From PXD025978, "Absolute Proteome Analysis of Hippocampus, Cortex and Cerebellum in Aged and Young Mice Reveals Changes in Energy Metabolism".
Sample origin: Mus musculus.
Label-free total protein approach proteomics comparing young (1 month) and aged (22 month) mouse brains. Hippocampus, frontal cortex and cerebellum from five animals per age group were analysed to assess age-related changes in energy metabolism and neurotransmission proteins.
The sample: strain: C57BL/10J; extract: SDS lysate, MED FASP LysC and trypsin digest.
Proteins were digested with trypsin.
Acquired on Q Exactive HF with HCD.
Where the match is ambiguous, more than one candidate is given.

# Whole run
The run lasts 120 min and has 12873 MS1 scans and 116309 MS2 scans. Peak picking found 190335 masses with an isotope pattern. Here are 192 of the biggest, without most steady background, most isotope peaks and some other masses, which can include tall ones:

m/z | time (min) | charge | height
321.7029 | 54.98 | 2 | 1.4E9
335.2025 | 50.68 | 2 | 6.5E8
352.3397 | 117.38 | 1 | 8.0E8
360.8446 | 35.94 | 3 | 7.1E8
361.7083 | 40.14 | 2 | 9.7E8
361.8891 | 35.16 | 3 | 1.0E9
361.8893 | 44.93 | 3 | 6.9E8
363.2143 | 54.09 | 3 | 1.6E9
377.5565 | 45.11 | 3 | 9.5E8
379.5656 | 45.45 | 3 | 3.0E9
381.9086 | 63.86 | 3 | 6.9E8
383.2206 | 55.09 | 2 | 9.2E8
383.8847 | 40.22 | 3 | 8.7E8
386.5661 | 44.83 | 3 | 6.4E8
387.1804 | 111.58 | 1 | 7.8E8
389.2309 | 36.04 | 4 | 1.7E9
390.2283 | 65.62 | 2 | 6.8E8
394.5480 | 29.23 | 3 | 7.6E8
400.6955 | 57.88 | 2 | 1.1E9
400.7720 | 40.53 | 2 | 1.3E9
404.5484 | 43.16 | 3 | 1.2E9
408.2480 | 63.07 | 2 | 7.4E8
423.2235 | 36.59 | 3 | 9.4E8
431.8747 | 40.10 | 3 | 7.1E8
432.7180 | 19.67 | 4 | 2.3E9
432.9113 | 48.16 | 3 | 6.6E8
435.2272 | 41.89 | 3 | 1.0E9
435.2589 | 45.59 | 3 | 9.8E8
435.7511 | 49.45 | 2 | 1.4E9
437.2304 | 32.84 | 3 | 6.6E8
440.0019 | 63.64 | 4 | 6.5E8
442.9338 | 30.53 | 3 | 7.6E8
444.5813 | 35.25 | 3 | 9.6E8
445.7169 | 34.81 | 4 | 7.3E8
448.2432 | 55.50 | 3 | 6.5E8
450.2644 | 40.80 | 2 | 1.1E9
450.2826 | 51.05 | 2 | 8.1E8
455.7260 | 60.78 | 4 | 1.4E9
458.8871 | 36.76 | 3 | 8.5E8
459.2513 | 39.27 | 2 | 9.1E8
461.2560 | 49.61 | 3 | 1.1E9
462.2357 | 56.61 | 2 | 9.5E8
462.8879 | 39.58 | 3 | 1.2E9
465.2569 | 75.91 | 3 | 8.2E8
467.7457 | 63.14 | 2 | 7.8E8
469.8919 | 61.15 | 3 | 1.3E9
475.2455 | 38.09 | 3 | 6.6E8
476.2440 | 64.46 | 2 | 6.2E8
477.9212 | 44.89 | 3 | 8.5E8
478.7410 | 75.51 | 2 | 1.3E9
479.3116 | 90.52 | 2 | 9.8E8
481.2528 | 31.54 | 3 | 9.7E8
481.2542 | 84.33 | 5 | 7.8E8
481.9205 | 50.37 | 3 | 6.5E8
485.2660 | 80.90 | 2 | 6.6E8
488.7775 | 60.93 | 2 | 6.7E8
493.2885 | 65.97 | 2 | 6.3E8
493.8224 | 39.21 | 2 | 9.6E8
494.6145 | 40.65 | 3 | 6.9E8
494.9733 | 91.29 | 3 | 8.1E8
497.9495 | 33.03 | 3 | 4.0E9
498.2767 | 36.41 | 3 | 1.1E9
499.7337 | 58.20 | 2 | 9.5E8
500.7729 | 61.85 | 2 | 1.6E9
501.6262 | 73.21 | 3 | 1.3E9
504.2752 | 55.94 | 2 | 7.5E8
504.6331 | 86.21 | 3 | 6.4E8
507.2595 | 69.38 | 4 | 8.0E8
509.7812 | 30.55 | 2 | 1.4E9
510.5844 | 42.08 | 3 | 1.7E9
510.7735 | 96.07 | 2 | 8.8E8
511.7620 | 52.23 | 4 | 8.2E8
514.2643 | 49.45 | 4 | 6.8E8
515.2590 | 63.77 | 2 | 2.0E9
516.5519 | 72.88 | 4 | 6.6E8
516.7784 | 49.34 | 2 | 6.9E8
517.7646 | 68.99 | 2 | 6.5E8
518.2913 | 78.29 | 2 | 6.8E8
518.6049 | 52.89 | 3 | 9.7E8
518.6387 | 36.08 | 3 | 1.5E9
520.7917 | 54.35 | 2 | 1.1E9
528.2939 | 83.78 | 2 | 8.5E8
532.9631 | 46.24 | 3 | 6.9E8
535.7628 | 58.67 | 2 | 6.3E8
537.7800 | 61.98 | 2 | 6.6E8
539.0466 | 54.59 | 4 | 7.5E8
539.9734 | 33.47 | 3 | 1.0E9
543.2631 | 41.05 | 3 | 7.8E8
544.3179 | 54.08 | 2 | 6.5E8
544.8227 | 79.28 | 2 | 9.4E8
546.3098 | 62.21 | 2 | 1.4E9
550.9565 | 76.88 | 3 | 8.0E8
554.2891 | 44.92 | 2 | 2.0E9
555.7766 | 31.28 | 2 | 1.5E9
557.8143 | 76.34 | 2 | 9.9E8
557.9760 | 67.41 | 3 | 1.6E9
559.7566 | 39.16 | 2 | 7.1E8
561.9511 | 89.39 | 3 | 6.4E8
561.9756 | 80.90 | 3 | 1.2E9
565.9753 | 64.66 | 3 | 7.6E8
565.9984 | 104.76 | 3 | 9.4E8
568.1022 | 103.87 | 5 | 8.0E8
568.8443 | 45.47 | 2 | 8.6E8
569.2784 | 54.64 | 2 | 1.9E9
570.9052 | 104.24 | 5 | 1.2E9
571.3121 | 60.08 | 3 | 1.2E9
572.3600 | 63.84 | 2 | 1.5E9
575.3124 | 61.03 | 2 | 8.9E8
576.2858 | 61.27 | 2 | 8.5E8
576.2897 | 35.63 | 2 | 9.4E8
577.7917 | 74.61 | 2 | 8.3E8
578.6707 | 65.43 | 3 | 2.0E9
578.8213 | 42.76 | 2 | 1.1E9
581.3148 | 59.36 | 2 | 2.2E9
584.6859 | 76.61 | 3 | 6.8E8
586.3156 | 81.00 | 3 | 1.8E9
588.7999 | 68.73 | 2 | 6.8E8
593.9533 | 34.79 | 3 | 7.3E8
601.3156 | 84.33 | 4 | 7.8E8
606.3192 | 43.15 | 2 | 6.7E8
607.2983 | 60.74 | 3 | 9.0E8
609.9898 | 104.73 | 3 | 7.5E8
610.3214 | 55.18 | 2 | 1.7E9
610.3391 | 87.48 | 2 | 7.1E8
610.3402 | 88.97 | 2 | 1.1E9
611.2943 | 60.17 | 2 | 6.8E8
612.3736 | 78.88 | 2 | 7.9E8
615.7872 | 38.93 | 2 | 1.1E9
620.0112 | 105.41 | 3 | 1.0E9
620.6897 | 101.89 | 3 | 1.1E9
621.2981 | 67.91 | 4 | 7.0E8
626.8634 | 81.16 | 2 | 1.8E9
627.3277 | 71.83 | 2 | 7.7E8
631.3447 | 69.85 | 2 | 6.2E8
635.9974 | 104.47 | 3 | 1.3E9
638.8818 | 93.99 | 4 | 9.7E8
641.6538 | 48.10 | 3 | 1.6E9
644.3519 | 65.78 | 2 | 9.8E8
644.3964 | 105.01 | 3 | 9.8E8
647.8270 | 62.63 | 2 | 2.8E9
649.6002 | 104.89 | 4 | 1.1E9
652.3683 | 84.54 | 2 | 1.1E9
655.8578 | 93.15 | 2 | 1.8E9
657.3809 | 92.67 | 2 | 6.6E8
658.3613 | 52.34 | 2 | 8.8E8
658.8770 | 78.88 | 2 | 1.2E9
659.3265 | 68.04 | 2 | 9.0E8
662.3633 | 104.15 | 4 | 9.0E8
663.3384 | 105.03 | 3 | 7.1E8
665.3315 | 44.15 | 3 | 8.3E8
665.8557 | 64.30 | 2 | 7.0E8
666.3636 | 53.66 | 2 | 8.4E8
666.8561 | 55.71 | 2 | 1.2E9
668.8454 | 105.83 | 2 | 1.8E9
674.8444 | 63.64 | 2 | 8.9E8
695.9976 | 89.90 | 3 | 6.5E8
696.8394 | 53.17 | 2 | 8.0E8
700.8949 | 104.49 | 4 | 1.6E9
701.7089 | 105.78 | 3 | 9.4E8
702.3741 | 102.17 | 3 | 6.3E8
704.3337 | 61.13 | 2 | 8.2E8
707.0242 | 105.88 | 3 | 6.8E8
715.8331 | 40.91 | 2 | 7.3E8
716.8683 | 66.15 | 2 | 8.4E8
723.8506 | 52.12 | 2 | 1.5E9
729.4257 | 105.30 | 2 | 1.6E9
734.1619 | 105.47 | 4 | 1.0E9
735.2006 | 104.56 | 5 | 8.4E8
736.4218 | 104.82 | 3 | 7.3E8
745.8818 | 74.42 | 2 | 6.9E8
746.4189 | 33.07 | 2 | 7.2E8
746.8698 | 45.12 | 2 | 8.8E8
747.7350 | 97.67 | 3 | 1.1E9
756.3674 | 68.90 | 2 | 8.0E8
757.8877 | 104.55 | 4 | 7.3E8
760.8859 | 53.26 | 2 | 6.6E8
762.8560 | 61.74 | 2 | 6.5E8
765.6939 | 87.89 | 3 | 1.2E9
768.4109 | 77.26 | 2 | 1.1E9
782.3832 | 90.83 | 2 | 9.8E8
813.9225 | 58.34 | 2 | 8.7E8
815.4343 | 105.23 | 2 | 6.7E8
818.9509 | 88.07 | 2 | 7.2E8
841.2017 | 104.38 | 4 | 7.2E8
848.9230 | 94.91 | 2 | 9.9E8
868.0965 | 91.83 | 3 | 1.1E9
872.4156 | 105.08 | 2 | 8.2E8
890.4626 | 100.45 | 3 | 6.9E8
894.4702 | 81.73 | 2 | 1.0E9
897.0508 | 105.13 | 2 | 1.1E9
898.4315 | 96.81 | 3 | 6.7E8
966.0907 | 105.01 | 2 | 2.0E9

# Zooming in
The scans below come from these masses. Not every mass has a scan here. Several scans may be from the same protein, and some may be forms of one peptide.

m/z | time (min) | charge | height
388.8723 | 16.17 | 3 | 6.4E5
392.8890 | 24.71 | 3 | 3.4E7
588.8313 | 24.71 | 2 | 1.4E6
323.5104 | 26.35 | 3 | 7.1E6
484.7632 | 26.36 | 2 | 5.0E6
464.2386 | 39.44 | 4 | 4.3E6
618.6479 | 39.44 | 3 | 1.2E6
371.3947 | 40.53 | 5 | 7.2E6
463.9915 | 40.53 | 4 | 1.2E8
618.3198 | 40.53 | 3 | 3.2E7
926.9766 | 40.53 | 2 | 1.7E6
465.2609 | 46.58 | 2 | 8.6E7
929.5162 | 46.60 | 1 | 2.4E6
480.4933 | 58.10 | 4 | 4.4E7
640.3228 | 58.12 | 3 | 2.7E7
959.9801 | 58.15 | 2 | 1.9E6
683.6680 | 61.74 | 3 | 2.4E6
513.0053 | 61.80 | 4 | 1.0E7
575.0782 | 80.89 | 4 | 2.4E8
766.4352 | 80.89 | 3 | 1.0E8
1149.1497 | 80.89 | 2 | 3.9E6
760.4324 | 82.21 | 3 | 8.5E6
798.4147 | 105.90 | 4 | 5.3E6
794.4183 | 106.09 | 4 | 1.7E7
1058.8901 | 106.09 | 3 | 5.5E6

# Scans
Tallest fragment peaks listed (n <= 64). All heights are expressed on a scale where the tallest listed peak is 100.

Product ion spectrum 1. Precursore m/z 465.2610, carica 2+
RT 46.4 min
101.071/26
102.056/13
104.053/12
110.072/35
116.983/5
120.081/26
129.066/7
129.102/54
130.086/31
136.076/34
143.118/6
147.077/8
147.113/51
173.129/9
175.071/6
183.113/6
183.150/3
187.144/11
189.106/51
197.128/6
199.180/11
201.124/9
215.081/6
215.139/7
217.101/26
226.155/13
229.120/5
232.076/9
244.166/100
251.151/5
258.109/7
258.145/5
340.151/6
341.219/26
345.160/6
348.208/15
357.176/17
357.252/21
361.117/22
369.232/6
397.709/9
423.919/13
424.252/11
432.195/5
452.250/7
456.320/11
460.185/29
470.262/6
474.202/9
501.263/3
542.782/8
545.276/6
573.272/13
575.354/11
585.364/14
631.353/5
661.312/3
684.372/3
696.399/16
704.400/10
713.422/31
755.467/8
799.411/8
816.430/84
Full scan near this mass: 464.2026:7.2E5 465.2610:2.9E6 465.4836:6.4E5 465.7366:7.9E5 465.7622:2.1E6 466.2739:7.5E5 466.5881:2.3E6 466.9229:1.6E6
Sequence: ICQEVLPK (0.99)
Source protein: Protein NipSnap homolog 2 (Nipsnap2, O55126)
Fragment ions: 101.071 immonium Q, 102.056 immonium E, 129.102 y1-H2O, 130.086 y1-NH3, 147.113 y1, 189.106 a2, 201.124 int EV-CO, 217.101 b2, 226.155 y2-H2O, 229.120 int EV, 232.076 int CQ, 244.166 y2, 258.109 int QE, 345.160 b3, 348.208 y6-H2O 2+, 357.176 int QEV, 357.252 y3, 361.117 int CQE, 456.320 y4, 460.185 int CQEV, 470.262 int QEVL, 474.202 b4, 545.276 a5, 573.272 b5, 585.364 y5, 696.399 y6-NH3, 713.422 y6, 799.411 y7-NH3, 816.430 y7

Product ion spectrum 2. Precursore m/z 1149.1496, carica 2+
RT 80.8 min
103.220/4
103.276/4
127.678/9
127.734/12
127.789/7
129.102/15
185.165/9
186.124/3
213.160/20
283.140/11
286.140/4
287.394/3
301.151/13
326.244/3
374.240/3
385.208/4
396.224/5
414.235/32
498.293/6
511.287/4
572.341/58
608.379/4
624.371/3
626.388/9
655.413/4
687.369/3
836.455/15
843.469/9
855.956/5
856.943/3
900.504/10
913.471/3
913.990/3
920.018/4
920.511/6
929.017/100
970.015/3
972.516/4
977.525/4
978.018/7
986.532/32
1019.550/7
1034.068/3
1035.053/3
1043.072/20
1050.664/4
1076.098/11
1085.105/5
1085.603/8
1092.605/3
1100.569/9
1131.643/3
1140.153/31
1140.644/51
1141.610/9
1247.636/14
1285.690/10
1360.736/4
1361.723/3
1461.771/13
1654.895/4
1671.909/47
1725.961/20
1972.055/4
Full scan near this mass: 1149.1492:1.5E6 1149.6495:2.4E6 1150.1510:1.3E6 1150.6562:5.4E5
Sequence: LVIN[+0.9840]GKPITIFQERDPTNIK (0.99)
Source protein: Glyceraldehyde-3-phosphate dehydrogenase (Gapdh, P16858)
Fragment ions: 129.102 y1-H2O, 185.165 a2, 186.124 int GK, 213.160 b2, 286.140 int IN[+0.9840]G, 301.151 int N[+0.9840]GK, 326.244 b3, 374.240 y3, 385.208 int VIN[+0.9840]G, 414.235 int IN[+0.9840]GK, 498.293 b5, 572.341 y5, 608.379 b6-H2O, 626.388 b6, 687.369 y6, 836.455 y14 2+, 843.469 y7, 900.504 y15 2+, 920.018 y16-H2O 2+, 920.511 y16-NH3 2+, 929.017 y16 2+, 972.516 y8, 977.525 y17-H2O 2+, 978.018 y17-NH3 2+, 986.532 y17 2+, 1019.550 b18 2+, 1034.068 y18-H2O 2+, 1043.072 y18 2+, 1050.664 b10, 1076.098 b19 2+, 1092.605 y19 2+, 1100.569 y9, 1140.153 precursor-H2O 2+, 1140.644 precursor-NH3 2+, 1247.636 y10, 1360.736 y11, 1461.771 y12, 1654.895 y14-NH3, 1671.909 y14, 1725.961 b15, 1972.055 y17

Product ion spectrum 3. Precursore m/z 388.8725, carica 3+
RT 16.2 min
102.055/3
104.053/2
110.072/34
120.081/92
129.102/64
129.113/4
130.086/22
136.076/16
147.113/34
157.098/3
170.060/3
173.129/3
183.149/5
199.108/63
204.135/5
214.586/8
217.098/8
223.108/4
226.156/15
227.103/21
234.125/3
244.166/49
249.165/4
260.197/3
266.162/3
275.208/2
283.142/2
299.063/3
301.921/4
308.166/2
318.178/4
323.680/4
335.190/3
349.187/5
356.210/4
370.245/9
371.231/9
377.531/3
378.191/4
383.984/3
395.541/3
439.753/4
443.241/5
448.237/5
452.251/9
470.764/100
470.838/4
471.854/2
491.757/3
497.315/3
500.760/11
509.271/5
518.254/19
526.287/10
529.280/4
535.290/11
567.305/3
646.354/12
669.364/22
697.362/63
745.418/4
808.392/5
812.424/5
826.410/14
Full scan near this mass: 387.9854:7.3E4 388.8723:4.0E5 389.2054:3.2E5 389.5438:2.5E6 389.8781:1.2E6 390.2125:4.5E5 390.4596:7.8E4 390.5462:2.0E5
Sequence: FNGTVKAENGK (0.99)
Source protein: Glyceraldehyde-3-phosphate dehydrogenase (Gapdh, P16858)
Fragment ions: 102.055 immonium E, 120.081 immonium F, 129.102 y1-H2O, 130.086 y1-NH3, 147.113 y1, 204.135 y2, 234.125 a2, 318.178 y3, 323.680 y6 2+, 443.241 y9-H2O 2+, 452.251 y9 2+, 500.760 y10-NH3 2+, 509.271 y10 2+, 518.254 y5, 646.354 y6, 745.418 y7

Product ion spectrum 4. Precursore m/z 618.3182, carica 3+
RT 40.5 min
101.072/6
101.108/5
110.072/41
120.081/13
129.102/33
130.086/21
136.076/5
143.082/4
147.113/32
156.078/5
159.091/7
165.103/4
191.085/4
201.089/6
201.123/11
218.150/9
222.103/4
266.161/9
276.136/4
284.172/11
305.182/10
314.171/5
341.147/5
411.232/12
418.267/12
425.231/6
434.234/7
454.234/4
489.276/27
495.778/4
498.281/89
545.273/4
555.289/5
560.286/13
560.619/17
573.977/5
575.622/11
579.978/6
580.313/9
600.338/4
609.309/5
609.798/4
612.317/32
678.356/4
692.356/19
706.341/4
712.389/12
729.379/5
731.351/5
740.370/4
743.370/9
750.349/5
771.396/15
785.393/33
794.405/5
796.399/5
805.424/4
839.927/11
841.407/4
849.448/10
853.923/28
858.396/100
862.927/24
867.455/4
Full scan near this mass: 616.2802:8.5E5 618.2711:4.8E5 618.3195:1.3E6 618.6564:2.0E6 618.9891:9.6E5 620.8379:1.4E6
Sequence: DLQTREDIRNAAWHK (0.90)
Source protein: Protein NipSnap homolog 2 (Nipsnap2, O55126)
Fragment ions: 101.072 immonium Q, 101.108 immonium K, 110.072 immonium H, 129.102 y1-H2O, 130.086 y1-NH3, 143.082 int AA, 147.113 y1, 159.091 immonium W, 201.123 a2, 266.161 y2-H2O, 284.172 y2, 498.281 y8 2+, 555.289 b9-H2O 2+, 579.978 y14 3+, 580.313 y14 3+ iso1, 692.356 b12 2+, 740.370 y12-NH3 2+, 743.370 b6, 785.393 b13 2+, 853.923 b14 2+, 858.396 b7

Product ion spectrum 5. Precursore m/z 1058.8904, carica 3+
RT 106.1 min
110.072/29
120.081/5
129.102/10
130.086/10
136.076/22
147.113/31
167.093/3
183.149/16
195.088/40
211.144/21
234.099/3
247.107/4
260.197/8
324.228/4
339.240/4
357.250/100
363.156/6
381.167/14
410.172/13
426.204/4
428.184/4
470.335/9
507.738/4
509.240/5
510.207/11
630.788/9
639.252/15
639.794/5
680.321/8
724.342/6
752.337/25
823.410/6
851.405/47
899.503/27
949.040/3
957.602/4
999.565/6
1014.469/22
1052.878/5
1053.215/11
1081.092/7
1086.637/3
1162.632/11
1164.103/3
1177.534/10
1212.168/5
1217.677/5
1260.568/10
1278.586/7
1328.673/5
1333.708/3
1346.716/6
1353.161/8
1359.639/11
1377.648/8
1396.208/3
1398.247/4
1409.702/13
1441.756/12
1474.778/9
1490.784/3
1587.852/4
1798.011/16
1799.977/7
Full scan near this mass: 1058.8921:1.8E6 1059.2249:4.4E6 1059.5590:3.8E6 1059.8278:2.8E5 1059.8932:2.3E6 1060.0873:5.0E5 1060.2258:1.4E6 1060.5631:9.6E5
Sequence: HGWEELVYYTVPLIQEMESRIMIPLK (0.99)
Source protein: Protein NipSnap homolog 2 (Nipsnap2, O55126)
Fragment ions: 110.072 immonium H, 129.102 y1-H2O, 130.086 y1-NH3, 136.076 immonium Y, 147.113 y1, 167.093 a2, 183.149 int PL-CO, 195.088 b2, 211.144 int PL, 260.197 y2, 324.228 int PLI, 339.240 y3-H2O, 357.250 y3, 363.156 b3-H2O, 381.167 b3, 410.172 int YYT-H2O, 426.204 b7 2+, 428.184 int YYT, 470.335 y4, 507.738 b8 2+, 510.207 b4, 630.788 b10-H2O 2+, 639.252 b5, 639.794 b10 2+, 680.321 b11-H2O 2+, 724.342 a6, 752.337 b6, 823.410 a7, 851.405 b7, 899.503 y15 2+, 949.040 y16 2+, 999.565 y17 2+, 1014.469 b8, 1052.878 precursor-H2O 3+, 1053.215 precursor-NH3 3+, 1081.092 y18 2+, 1086.637 y9, 1162.632 y19 2+, 1177.534 b9, 1212.168 y20 2+, 1217.677 y10, 1260.568 b10-H2O, 1278.586 b10, 1346.716 y11, 1353.161 b22 2+, 1359.639 b11-H2O, 1377.648 b11, 1409.702 b23 2+, 1474.778 y12, 1490.784 y24 2+, 1587.852 y13, 1798.011 y15

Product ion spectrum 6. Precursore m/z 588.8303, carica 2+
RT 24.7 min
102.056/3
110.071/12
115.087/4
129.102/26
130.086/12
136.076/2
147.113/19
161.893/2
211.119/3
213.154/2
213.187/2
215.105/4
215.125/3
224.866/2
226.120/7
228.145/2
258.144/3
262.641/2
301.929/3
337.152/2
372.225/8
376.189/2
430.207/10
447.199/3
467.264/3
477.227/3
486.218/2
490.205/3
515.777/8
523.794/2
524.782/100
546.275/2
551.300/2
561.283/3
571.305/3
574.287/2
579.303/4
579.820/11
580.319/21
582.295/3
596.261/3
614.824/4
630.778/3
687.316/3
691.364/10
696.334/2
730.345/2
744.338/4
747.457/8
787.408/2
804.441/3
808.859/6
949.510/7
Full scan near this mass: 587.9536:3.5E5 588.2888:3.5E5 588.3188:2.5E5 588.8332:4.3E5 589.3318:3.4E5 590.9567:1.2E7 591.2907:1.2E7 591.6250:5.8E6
Sequence: ARSDMLLSRK (0.90)
Source protein: Protein NipSnap homolog 2 (Nipsnap2, O55126)
Fragment ions: 129.102 y1-H2O, 130.086 y1-NH3, 147.113 y1, 211.119 b2-NH3, 228.145 b2, 430.207 b4, 490.205 int RSDM, 515.777 b9 2+, 579.820 precursor-H2O 2+, 580.319 precursor-NH3 2+, 747.457 y6, 787.408 b7, 949.510 y8

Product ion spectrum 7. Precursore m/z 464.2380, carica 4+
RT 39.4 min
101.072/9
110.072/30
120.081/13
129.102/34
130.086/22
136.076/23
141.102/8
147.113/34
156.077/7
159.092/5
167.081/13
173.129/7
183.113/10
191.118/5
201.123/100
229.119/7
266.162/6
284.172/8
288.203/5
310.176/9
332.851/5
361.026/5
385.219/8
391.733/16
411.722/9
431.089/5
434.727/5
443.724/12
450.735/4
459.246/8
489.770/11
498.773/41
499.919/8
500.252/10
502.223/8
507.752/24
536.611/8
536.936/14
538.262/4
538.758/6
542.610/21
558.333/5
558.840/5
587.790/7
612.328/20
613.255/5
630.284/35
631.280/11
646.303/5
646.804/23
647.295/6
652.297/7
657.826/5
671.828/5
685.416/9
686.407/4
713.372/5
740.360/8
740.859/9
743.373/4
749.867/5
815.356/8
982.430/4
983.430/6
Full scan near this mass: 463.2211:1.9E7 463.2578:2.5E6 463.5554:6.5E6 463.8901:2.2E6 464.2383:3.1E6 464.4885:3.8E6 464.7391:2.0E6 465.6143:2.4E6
Compared with scan 4, this peptide measures about 0.99 Da heavier. The peaks in common include that scan's b6, y1 and y2. Moved by the same mass, divided by the ion's charge: that scan's y8 2+ to 498.773.
Sequence: DLQTREDIRN[+0.9840]AAWHK (0.95)
Source protein: Protein NipSnap homolog 2 (Nipsnap2, O55126)
Fragment ions: 101.072 immonium Q, 110.072 immonium H, 129.102 y1-H2O, 130.086 y1-NH3, 147.113 y1, 159.092 immonium W, 201.123 a2, 229.119 b2, 266.162 y2-H2O, 284.172 y2, 332.851 y8 3+, 385.219 int DIR, 498.773 y8 2+, 499.919 y12 3+, 500.252 y12 3+ iso1, 502.223 int TRED, 542.610 y13 3+, 612.328 y5, 743.373 b6

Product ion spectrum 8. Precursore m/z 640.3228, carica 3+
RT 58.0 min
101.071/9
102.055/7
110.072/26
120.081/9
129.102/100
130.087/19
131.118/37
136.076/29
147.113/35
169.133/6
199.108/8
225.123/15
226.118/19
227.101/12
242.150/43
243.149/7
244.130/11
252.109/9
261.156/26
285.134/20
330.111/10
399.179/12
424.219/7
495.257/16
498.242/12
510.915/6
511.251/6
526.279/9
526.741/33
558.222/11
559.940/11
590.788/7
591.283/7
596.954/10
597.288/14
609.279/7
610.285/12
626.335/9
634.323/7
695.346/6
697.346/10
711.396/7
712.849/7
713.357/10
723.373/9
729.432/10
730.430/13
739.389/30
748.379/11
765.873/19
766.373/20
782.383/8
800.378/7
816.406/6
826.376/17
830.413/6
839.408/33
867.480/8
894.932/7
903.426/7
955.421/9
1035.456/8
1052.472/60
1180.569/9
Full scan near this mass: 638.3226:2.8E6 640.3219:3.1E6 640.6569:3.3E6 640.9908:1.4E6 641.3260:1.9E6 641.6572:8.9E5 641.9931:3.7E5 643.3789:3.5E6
Sequence: LQFHNVKPECLDAYNK (0.99)
Source protein: Protein NipSnap homolog 2 (Nipsnap2, O55126)
Fragment ions: 101.071 immonium Q, 102.055 immonium E, 110.072 immonium H, 120.081 immonium F, 129.102 y1-H2O, 130.087 y1-NH3, 136.076 immonium Y, 147.113 y1, 199.108 int PE-CO, 225.123 b2-NH3, 227.101 int PE, 242.150 b2, 244.130 y2-NH3, 252.109 int HN, 261.156 y2, 285.134 int FH, 330.111 int PEC, 399.179 int FHN, 424.219 y3, 495.257 y4, 510.915 y13 3+, 511.251 y13 3+ iso1, 526.279 b4, 526.741 y9 2+, 558.222 int PECLD, 559.940 y14 3+, 590.788 y10 2+, 610.285 y5, 634.323 precursor-H2O 3+, 697.346 y12 2+, 711.396 a6, 712.849 b12 2+, 713.357 b12 2+ iso1, 723.373 y6, 739.389 b6, 748.379 b13 2+, 765.873 y13 2+, 766.373 y13 2+ iso1, 826.376 y7, 839.408 y14 2+, 867.480 b7, 894.932 y15-NH3 2+, 955.421 y8, 1035.456 y9-NH3, 1052.472 y9, 1180.569 y10

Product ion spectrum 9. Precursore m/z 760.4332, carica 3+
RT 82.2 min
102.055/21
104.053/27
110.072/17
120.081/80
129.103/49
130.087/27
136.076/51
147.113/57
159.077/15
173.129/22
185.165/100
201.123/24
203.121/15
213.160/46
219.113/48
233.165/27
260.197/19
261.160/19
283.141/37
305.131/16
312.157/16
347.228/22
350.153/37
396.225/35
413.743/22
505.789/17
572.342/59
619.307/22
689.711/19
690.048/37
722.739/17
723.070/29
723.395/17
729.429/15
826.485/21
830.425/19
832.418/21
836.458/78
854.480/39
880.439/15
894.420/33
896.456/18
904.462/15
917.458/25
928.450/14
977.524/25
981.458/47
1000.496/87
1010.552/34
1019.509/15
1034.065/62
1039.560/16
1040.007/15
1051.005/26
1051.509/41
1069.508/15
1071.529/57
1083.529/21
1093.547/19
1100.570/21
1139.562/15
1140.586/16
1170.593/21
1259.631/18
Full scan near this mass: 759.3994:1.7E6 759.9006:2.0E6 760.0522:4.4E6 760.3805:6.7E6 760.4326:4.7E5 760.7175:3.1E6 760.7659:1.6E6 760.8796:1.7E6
Sequence: LVIN[-17.0265]GKPITIFQERDPTNIK (0.40)
Source protein: Glyceraldehyde-3-phosphate dehydrogenase (Gapdh, P16858), if the peptide is right
Fragment ions: 102.055 immonium E, 120.081 immonium F, 129.103 y1-H2O, 130.087 y1-NH3, 147.113 y1, 185.165 a2, 213.160 b2, 260.197 y2, 283.141 int N[-17.0265]GK, 396.225 int IN[-17.0265]GK, 572.342 y5, 689.711 y18 3+, 690.048 y18 3+ iso1, 722.739 y19 3+, 723.070 y19 3+ iso1, 836.458 y14 2+, 854.480 b15 2+, 977.524 y17 2+, 1010.552 b18 2+, 1034.065 y18 2+, 1100.570 y9

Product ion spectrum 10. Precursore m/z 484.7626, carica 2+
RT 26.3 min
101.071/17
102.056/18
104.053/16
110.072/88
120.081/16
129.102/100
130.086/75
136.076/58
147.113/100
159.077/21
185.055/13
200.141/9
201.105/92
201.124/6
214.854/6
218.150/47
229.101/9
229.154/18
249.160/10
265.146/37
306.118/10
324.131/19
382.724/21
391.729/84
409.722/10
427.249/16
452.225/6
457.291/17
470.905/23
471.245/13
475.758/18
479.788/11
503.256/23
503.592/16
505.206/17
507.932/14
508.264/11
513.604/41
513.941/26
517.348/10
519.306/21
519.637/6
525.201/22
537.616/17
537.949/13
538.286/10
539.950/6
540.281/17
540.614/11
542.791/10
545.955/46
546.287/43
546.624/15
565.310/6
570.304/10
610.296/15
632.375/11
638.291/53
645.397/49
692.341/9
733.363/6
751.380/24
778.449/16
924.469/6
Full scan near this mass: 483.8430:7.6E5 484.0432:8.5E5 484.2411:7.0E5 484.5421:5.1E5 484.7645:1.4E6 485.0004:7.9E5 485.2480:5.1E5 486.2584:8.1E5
Sequence: DAHSNLLAK (0.99)
Source protein: Protein NipSnap homolog 2 (Nipsnap2, O55126)
Fragment ions: 110.072 immonium H, 129.102 y1-H2O, 130.086 y1-NH3, 147.113 y1, 159.077 a2, 200.141 y2-H2O, 201.124 y2-NH3, 218.150 y2, 306.118 b3-H2O, 324.131 b3, 382.724 y7-H2O 2+, 391.729 y7 2+, 427.249 y8 2+, 452.225 int HSNL, 475.758 precursor-H2O 2+, 525.201 b5, 610.296 a6, 638.291 b6, 645.397 y6, 733.363 b7-H2O, 751.380 b7

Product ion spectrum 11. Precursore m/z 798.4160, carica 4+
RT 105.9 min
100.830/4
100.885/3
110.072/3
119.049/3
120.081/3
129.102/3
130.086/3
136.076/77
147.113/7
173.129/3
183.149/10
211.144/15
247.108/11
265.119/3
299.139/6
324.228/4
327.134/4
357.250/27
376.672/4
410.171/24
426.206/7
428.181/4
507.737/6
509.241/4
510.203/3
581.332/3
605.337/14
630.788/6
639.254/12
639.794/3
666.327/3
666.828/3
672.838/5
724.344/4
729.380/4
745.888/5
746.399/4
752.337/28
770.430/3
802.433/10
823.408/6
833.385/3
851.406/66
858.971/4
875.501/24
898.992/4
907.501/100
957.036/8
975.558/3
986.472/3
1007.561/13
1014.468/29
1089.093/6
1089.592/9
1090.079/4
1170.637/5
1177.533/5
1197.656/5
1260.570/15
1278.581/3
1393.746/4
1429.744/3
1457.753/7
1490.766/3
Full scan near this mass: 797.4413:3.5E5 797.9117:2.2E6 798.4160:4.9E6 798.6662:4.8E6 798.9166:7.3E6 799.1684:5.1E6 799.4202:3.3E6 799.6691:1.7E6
Relative to scan 5, the neutral mass is about 15.99 Da heavier. Shared peaks include scan 5's b7 2+, b8, b8 2+, b9, b10, b10 2+, y1 and y3. Shifted by that mass, divided by the ion's charge: scan 5's y12 to 1490.766, y15 2+ to 907.501, y16 2+ to 957.036, y17 2+ to 1007.561, y18 2+ to 1089.093.
Sequence: HGWEELVYYTVPLIQEM[+15.9949]ESRIMIPLK (0.70); HGWEELVYYTVPLIQEMESRIM[+15.9949]IPLK (0.30)
Positional isomers that this scan does not fully resolve.
Source protein: Protein NipSnap homolog 2 (Nipsnap2, O55126)
Fragment ions (top candidate): 110.072 immonium H, 129.102 y1-H2O, 130.086 y1-NH3, 136.076 immonium Y, 147.113 y1, 183.149 int PL-CO, 211.144 int PL, 247.108 int YT-H2O, 265.119 int YT, 299.139 int YY-CO, 324.228 int PLI, 327.134 int YY, 357.250 y3, 376.672 b6 2+, 410.171 int YYT-H2O, 426.206 b7 2+, 428.181 int YYT, 507.737 b8 2+, 581.332 int PLIQE, 605.337 y15 3+, 630.788 b10-H2O 2+, 639.254 b5, 639.794 b10 2+, 724.344 a6, 745.888 y12 2+, 752.337 b6, 770.430 y13-CH4SO 2+, 802.433 y13 2+, 823.408 a7, 851.406 b7, 858.971 y14 2+, 875.501 y15-CH4SO 2+, 898.992 y15-NH3 2+, 907.501 y15 2+, 957.036 y16 2+, 975.558 y17-CH4SO 2+, 986.472 a8, 1007.561 y17 2+, 1014.468 b8, 1089.093 y18 2+, 1089.592 y18 2+ iso1, 1177.533 b9, 1260.570 b10-H2O, 1278.581 b10, 1490.766 y12

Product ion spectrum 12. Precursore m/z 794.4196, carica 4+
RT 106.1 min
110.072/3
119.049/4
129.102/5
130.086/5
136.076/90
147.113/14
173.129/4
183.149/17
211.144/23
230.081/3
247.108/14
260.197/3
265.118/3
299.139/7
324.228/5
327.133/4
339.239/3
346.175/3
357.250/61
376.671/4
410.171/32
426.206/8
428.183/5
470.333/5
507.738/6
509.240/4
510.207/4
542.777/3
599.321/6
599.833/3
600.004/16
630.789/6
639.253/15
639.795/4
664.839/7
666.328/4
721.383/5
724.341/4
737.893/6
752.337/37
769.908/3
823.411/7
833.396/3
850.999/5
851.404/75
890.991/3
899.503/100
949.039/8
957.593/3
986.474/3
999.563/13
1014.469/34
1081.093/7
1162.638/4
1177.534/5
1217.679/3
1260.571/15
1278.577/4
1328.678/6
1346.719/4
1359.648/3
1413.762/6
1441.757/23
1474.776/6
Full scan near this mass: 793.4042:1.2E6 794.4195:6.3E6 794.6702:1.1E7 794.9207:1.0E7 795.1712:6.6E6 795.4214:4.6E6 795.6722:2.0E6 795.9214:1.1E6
Same neutral mass as scan 5, at another charge and at about the same time. The peaks in common include scan 5's y4, y10, y11, y12, y15 2+, y16 2+, y17 2+ and y18 2+.
Sequence: HGWEELVYYTVPLIQEMESRIMIPLK (0.99)
Source protein: Protein NipSnap homolog 2 (Nipsnap2, O55126)
Fragment ions: 110.072 immonium H, 129.102 y1-H2O, 130.086 y1-NH3, 136.076 immonium Y, 147.113 y1, 183.149 int PL-CO, 211.144 int PL, 247.108 int YT-H2O, 260.197 y2, 265.118 int YT, 299.139 int YY-CO, 324.228 int PLI, 327.133 int YY, 339.239 y3-H2O, 357.250 y3, 376.671 b6 2+, 410.171 int YYT-H2O, 426.206 b7 2+, 428.183 int YYT, 470.333 y4, 507.738 b8 2+, 510.207 b4, 600.004 y15 3+, 630.789 b10-H2O 2+, 639.253 b5, 639.795 b10 2+, 724.341 a6, 737.893 y12 2+, 752.337 b6, 823.411 a7, 833.396 b7-H2O, 851.404 b7, 890.991 y15-NH3 2+, 899.503 y15 2+, 949.039 y16 2+, 957.593 y8, 986.474 a8, 999.563 y17 2+, 1014.469 b8, 1081.093 y18 2+, 1177.534 b9, 1217.679 y10, 1260.571 b10-H2O, 1278.577 b10, 1346.719 y11, 1359.648 b11-H2O, 1474.776 y12

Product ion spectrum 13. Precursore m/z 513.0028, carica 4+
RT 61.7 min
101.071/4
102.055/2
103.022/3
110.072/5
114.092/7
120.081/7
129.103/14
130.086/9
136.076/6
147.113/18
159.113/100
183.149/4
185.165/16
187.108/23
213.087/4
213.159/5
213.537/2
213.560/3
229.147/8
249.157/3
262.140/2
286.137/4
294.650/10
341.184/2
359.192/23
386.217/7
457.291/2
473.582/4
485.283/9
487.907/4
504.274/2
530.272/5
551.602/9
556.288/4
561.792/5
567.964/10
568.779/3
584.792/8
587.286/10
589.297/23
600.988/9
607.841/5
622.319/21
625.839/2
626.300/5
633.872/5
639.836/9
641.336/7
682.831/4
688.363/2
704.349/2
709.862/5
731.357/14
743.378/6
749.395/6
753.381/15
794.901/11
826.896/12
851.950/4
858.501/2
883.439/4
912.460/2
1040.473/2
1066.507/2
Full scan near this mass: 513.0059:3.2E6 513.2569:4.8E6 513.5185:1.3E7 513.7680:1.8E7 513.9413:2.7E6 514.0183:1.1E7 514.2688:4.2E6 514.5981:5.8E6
Sequence: TRQVCPLDNREWEFQK (0.90)
Source protein: E3 ubiquitin-protein ligase RBX1 (Rbx1, P62878)
Fragment ions: 101.071 immonium Q, 102.055 immonium E, 120.081 immonium F, 129.103 y1-H2O, 130.086 y1-NH3, 147.113 y1, 286.137 b5-NH3 2+, 294.650 b5 2+, 386.217 b3, 457.291 a4, 485.283 b4, 487.907 y11 3+, 568.779 y8 2+, 626.300 y9 2+, 682.831 y10 2+, 731.357 y11 2+

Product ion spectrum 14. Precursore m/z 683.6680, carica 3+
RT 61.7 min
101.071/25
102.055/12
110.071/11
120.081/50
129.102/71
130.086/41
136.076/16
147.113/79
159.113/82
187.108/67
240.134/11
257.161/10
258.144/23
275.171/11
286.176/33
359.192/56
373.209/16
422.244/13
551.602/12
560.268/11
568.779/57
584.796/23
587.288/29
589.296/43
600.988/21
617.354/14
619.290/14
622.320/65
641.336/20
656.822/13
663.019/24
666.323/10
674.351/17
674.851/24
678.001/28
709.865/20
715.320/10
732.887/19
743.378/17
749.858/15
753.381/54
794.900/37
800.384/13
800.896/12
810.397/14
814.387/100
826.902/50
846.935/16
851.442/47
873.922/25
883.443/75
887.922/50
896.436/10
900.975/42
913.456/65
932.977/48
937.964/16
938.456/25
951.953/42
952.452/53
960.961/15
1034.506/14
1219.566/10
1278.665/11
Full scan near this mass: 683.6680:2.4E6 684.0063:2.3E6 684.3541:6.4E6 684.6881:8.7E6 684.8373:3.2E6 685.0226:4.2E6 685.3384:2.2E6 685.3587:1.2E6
Sequence: TRQVCPLDNREWEFQK (0.90)
Source protein: E3 ubiquitin-protein ligase RBX1 (Rbx1, P62878)
Fragment ions: 101.071 immonium Q, 102.055 immonium E, 120.081 immonium F, 129.102 y1-H2O, 130.086 y1-NH3, 147.113 y1, 257.161 y2-H2O, 258.144 y2-NH3, 275.171 y2, 422.244 y3, 560.268 y8-NH3 2+, 568.779 y8 2+, 656.822 b11 2+, 678.001 precursor-NH3 3+, 749.858 b12 2+, 814.387 b13 2+, 887.922 b14 2+, 896.436 y14 2+, 913.456 b8, 951.953 b15 2+, 952.452 b15 2+ iso1
Probable co-eluting peptide: SVVLM[+15.9949]SHLGRPDGVPMPDK (3+), giving 187.108 b2, 286.176 b3, 359.192 y3, 587.288 y5, 743.378 y7

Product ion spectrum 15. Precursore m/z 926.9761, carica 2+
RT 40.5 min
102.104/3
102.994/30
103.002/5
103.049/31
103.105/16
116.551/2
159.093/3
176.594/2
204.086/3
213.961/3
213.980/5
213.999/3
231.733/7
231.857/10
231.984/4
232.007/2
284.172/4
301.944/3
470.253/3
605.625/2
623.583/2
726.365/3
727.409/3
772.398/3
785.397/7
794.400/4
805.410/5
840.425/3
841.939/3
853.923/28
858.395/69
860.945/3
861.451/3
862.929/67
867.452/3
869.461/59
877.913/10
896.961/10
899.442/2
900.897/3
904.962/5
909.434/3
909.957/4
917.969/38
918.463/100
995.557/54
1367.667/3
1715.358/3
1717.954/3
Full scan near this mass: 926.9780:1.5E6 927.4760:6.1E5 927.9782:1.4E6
Same neutral mass as scan 4, in a different charge state and at about the same time. The peaks in common include that scan's b7, b13 2+, b14 2+ and y2.
Sequence: DLQTREDIRNAAWHK (0.90)
Source protein: Protein NipSnap homolog 2 (Nipsnap2, O55126)
Fragment ions: 159.093 immonium W, 284.172 y2, 470.253 y3, 726.365 y6, 785.397 b13 2+, 853.923 b14 2+, 858.395 b7, 860.945 y14-NH3 2+, 861.451 y14-NH3 2+ iso1, 869.461 y14 2+, 917.969 precursor-H2O 2+, 918.463 precursor-NH3 2+, 995.557 y8

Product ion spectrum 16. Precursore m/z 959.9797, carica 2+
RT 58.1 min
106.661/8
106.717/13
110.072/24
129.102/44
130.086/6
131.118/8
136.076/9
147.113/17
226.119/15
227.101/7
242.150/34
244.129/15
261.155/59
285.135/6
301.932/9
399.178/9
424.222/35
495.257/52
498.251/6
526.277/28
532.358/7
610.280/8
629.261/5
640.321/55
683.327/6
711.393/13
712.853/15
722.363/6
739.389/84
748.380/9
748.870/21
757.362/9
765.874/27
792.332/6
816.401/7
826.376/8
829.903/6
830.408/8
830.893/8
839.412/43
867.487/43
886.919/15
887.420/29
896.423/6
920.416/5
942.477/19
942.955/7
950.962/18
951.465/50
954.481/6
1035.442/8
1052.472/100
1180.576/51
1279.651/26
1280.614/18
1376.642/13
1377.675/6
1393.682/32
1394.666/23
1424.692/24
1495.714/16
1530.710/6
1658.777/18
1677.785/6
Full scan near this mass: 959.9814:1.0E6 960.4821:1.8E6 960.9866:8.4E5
Same neutral mass as scan 8, in a different charge state and at about the same time. Shared peaks include scan 8's y3, y4, y5, y7, y9, y10, y13 2+ and y14 2+.
Sequence: LQFHNVKPECLDAYNK (0.99)
Source protein: Protein NipSnap homolog 2 (Nipsnap2, O55126)
Fragment ions: 110.072 immonium H, 129.102 y1-H2O, 130.086 y1-NH3, 136.076 immonium Y, 147.113 y1, 227.101 int PE, 242.150 b2, 244.129 y2-NH3, 261.155 y2, 285.135 int FH, 399.178 int FHN, 424.222 y3, 495.257 y4, 526.277 b4, 610.280 y5, 629.261 int PECLDA, 640.321 b5, 711.393 a6, 712.853 b12 2+, 722.363 b6-NH3, 739.389 b6, 748.380 b13 2+, 757.362 y13-NH3 2+, 765.874 y13 2+, 826.376 y7, 829.903 b14 2+, 830.408 y14-H2O 2+, 830.893 y14-NH3 2+, 839.412 y14 2+, 867.487 b7, 886.919 b15 2+, 887.420 b15 2+ iso1, 950.962 precursor-H2O 2+, 951.465 precursor-NH3 2+, 1035.442 y9-NH3, 1052.472 y9, 1180.576 y10, 1279.651 y11, 1376.642 y12-NH3, 1393.682 y12, 1424.692 b12, 1495.714 b13, 1658.777 b14, 1677.785 y14

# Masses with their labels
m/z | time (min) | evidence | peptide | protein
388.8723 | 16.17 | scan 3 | FNGTVKAENGK | Gapdh
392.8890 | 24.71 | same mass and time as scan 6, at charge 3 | ARSDMLLSRK | Nipsnap2
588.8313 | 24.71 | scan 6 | ARSDMLLSRK | Nipsnap2
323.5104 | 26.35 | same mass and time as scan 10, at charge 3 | DAHSNLLAK | Nipsnap2
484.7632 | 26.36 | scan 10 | DAHSNLLAK | Nipsnap2
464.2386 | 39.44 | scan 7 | DLQTREDIRN[+0.9840]AAWHK | Nipsnap2
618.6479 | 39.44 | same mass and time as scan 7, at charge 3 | DLQTREDIRN[+0.9840]AAWHK | Nipsnap2
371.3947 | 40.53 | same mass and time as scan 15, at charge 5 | DLQTREDIRNAAWHK | Nipsnap2
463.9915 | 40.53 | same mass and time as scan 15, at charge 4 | DLQTREDIRNAAWHK | Nipsnap2
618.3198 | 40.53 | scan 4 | DLQTREDIRNAAWHK | Nipsnap2
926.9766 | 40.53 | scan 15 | DLQTREDIRNAAWHK | Nipsnap2
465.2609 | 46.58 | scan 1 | ICQEVLPK | Nipsnap2
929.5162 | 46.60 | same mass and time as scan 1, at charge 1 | ICQEVLPK | Nipsnap2
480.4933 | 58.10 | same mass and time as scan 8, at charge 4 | LQFHNVKPECLDAYNK | Nipsnap2
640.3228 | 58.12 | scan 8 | LQFHNVKPECLDAYNK | Nipsnap2
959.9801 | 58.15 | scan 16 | LQFHNVKPECLDAYNK | Nipsnap2
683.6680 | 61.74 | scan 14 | TRQVCPLDNREWEFQK | Rbx1
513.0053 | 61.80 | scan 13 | TRQVCPLDNREWEFQK | Rbx1
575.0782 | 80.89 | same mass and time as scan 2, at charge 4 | LVIN[+0.9840]GKPITIFQERDPTNIK | Gapdh
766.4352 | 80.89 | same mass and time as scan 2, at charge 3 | LVIN[+0.9840]GKPITIFQERDPTNIK | Gapdh
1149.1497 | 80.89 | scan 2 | LVIN[+0.9840]GKPITIFQERDPTNIK | Gapdh
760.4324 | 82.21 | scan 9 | LVIN[-17.0265]GKPITIFQERDPTNIK (only a guess) | Gapdh, if the peptide is right
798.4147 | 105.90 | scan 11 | HGWEELVYYTVPLIQEM[+15.9949]ESRIMIPLK (site uncertain) | Nipsnap2
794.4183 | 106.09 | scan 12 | HGWEELVYYTVPLIQEMESRIMIPLK | Nipsnap2
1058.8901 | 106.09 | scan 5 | HGWEELVYYTVPLIQEMESRIMIPLK | Nipsnap2

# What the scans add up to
- Scans 1, 4, 5, 6, 7, 8, 10, 11, 12, 15 and 16: 6 peptides of Protein NipSnap homolog 2 (Nipsnap2, O55126). These scans cover residues 54-62, 71-94, 151-160 and 236-276 of its 281 residues.
- Scans 2 and 3: 2 peptides of Glyceraldehyde-3-phosphate dehydrogenase (Gapdh, P16858). These scans cover residues 54-84 of its 333 residues. Scan 9 may belong here too.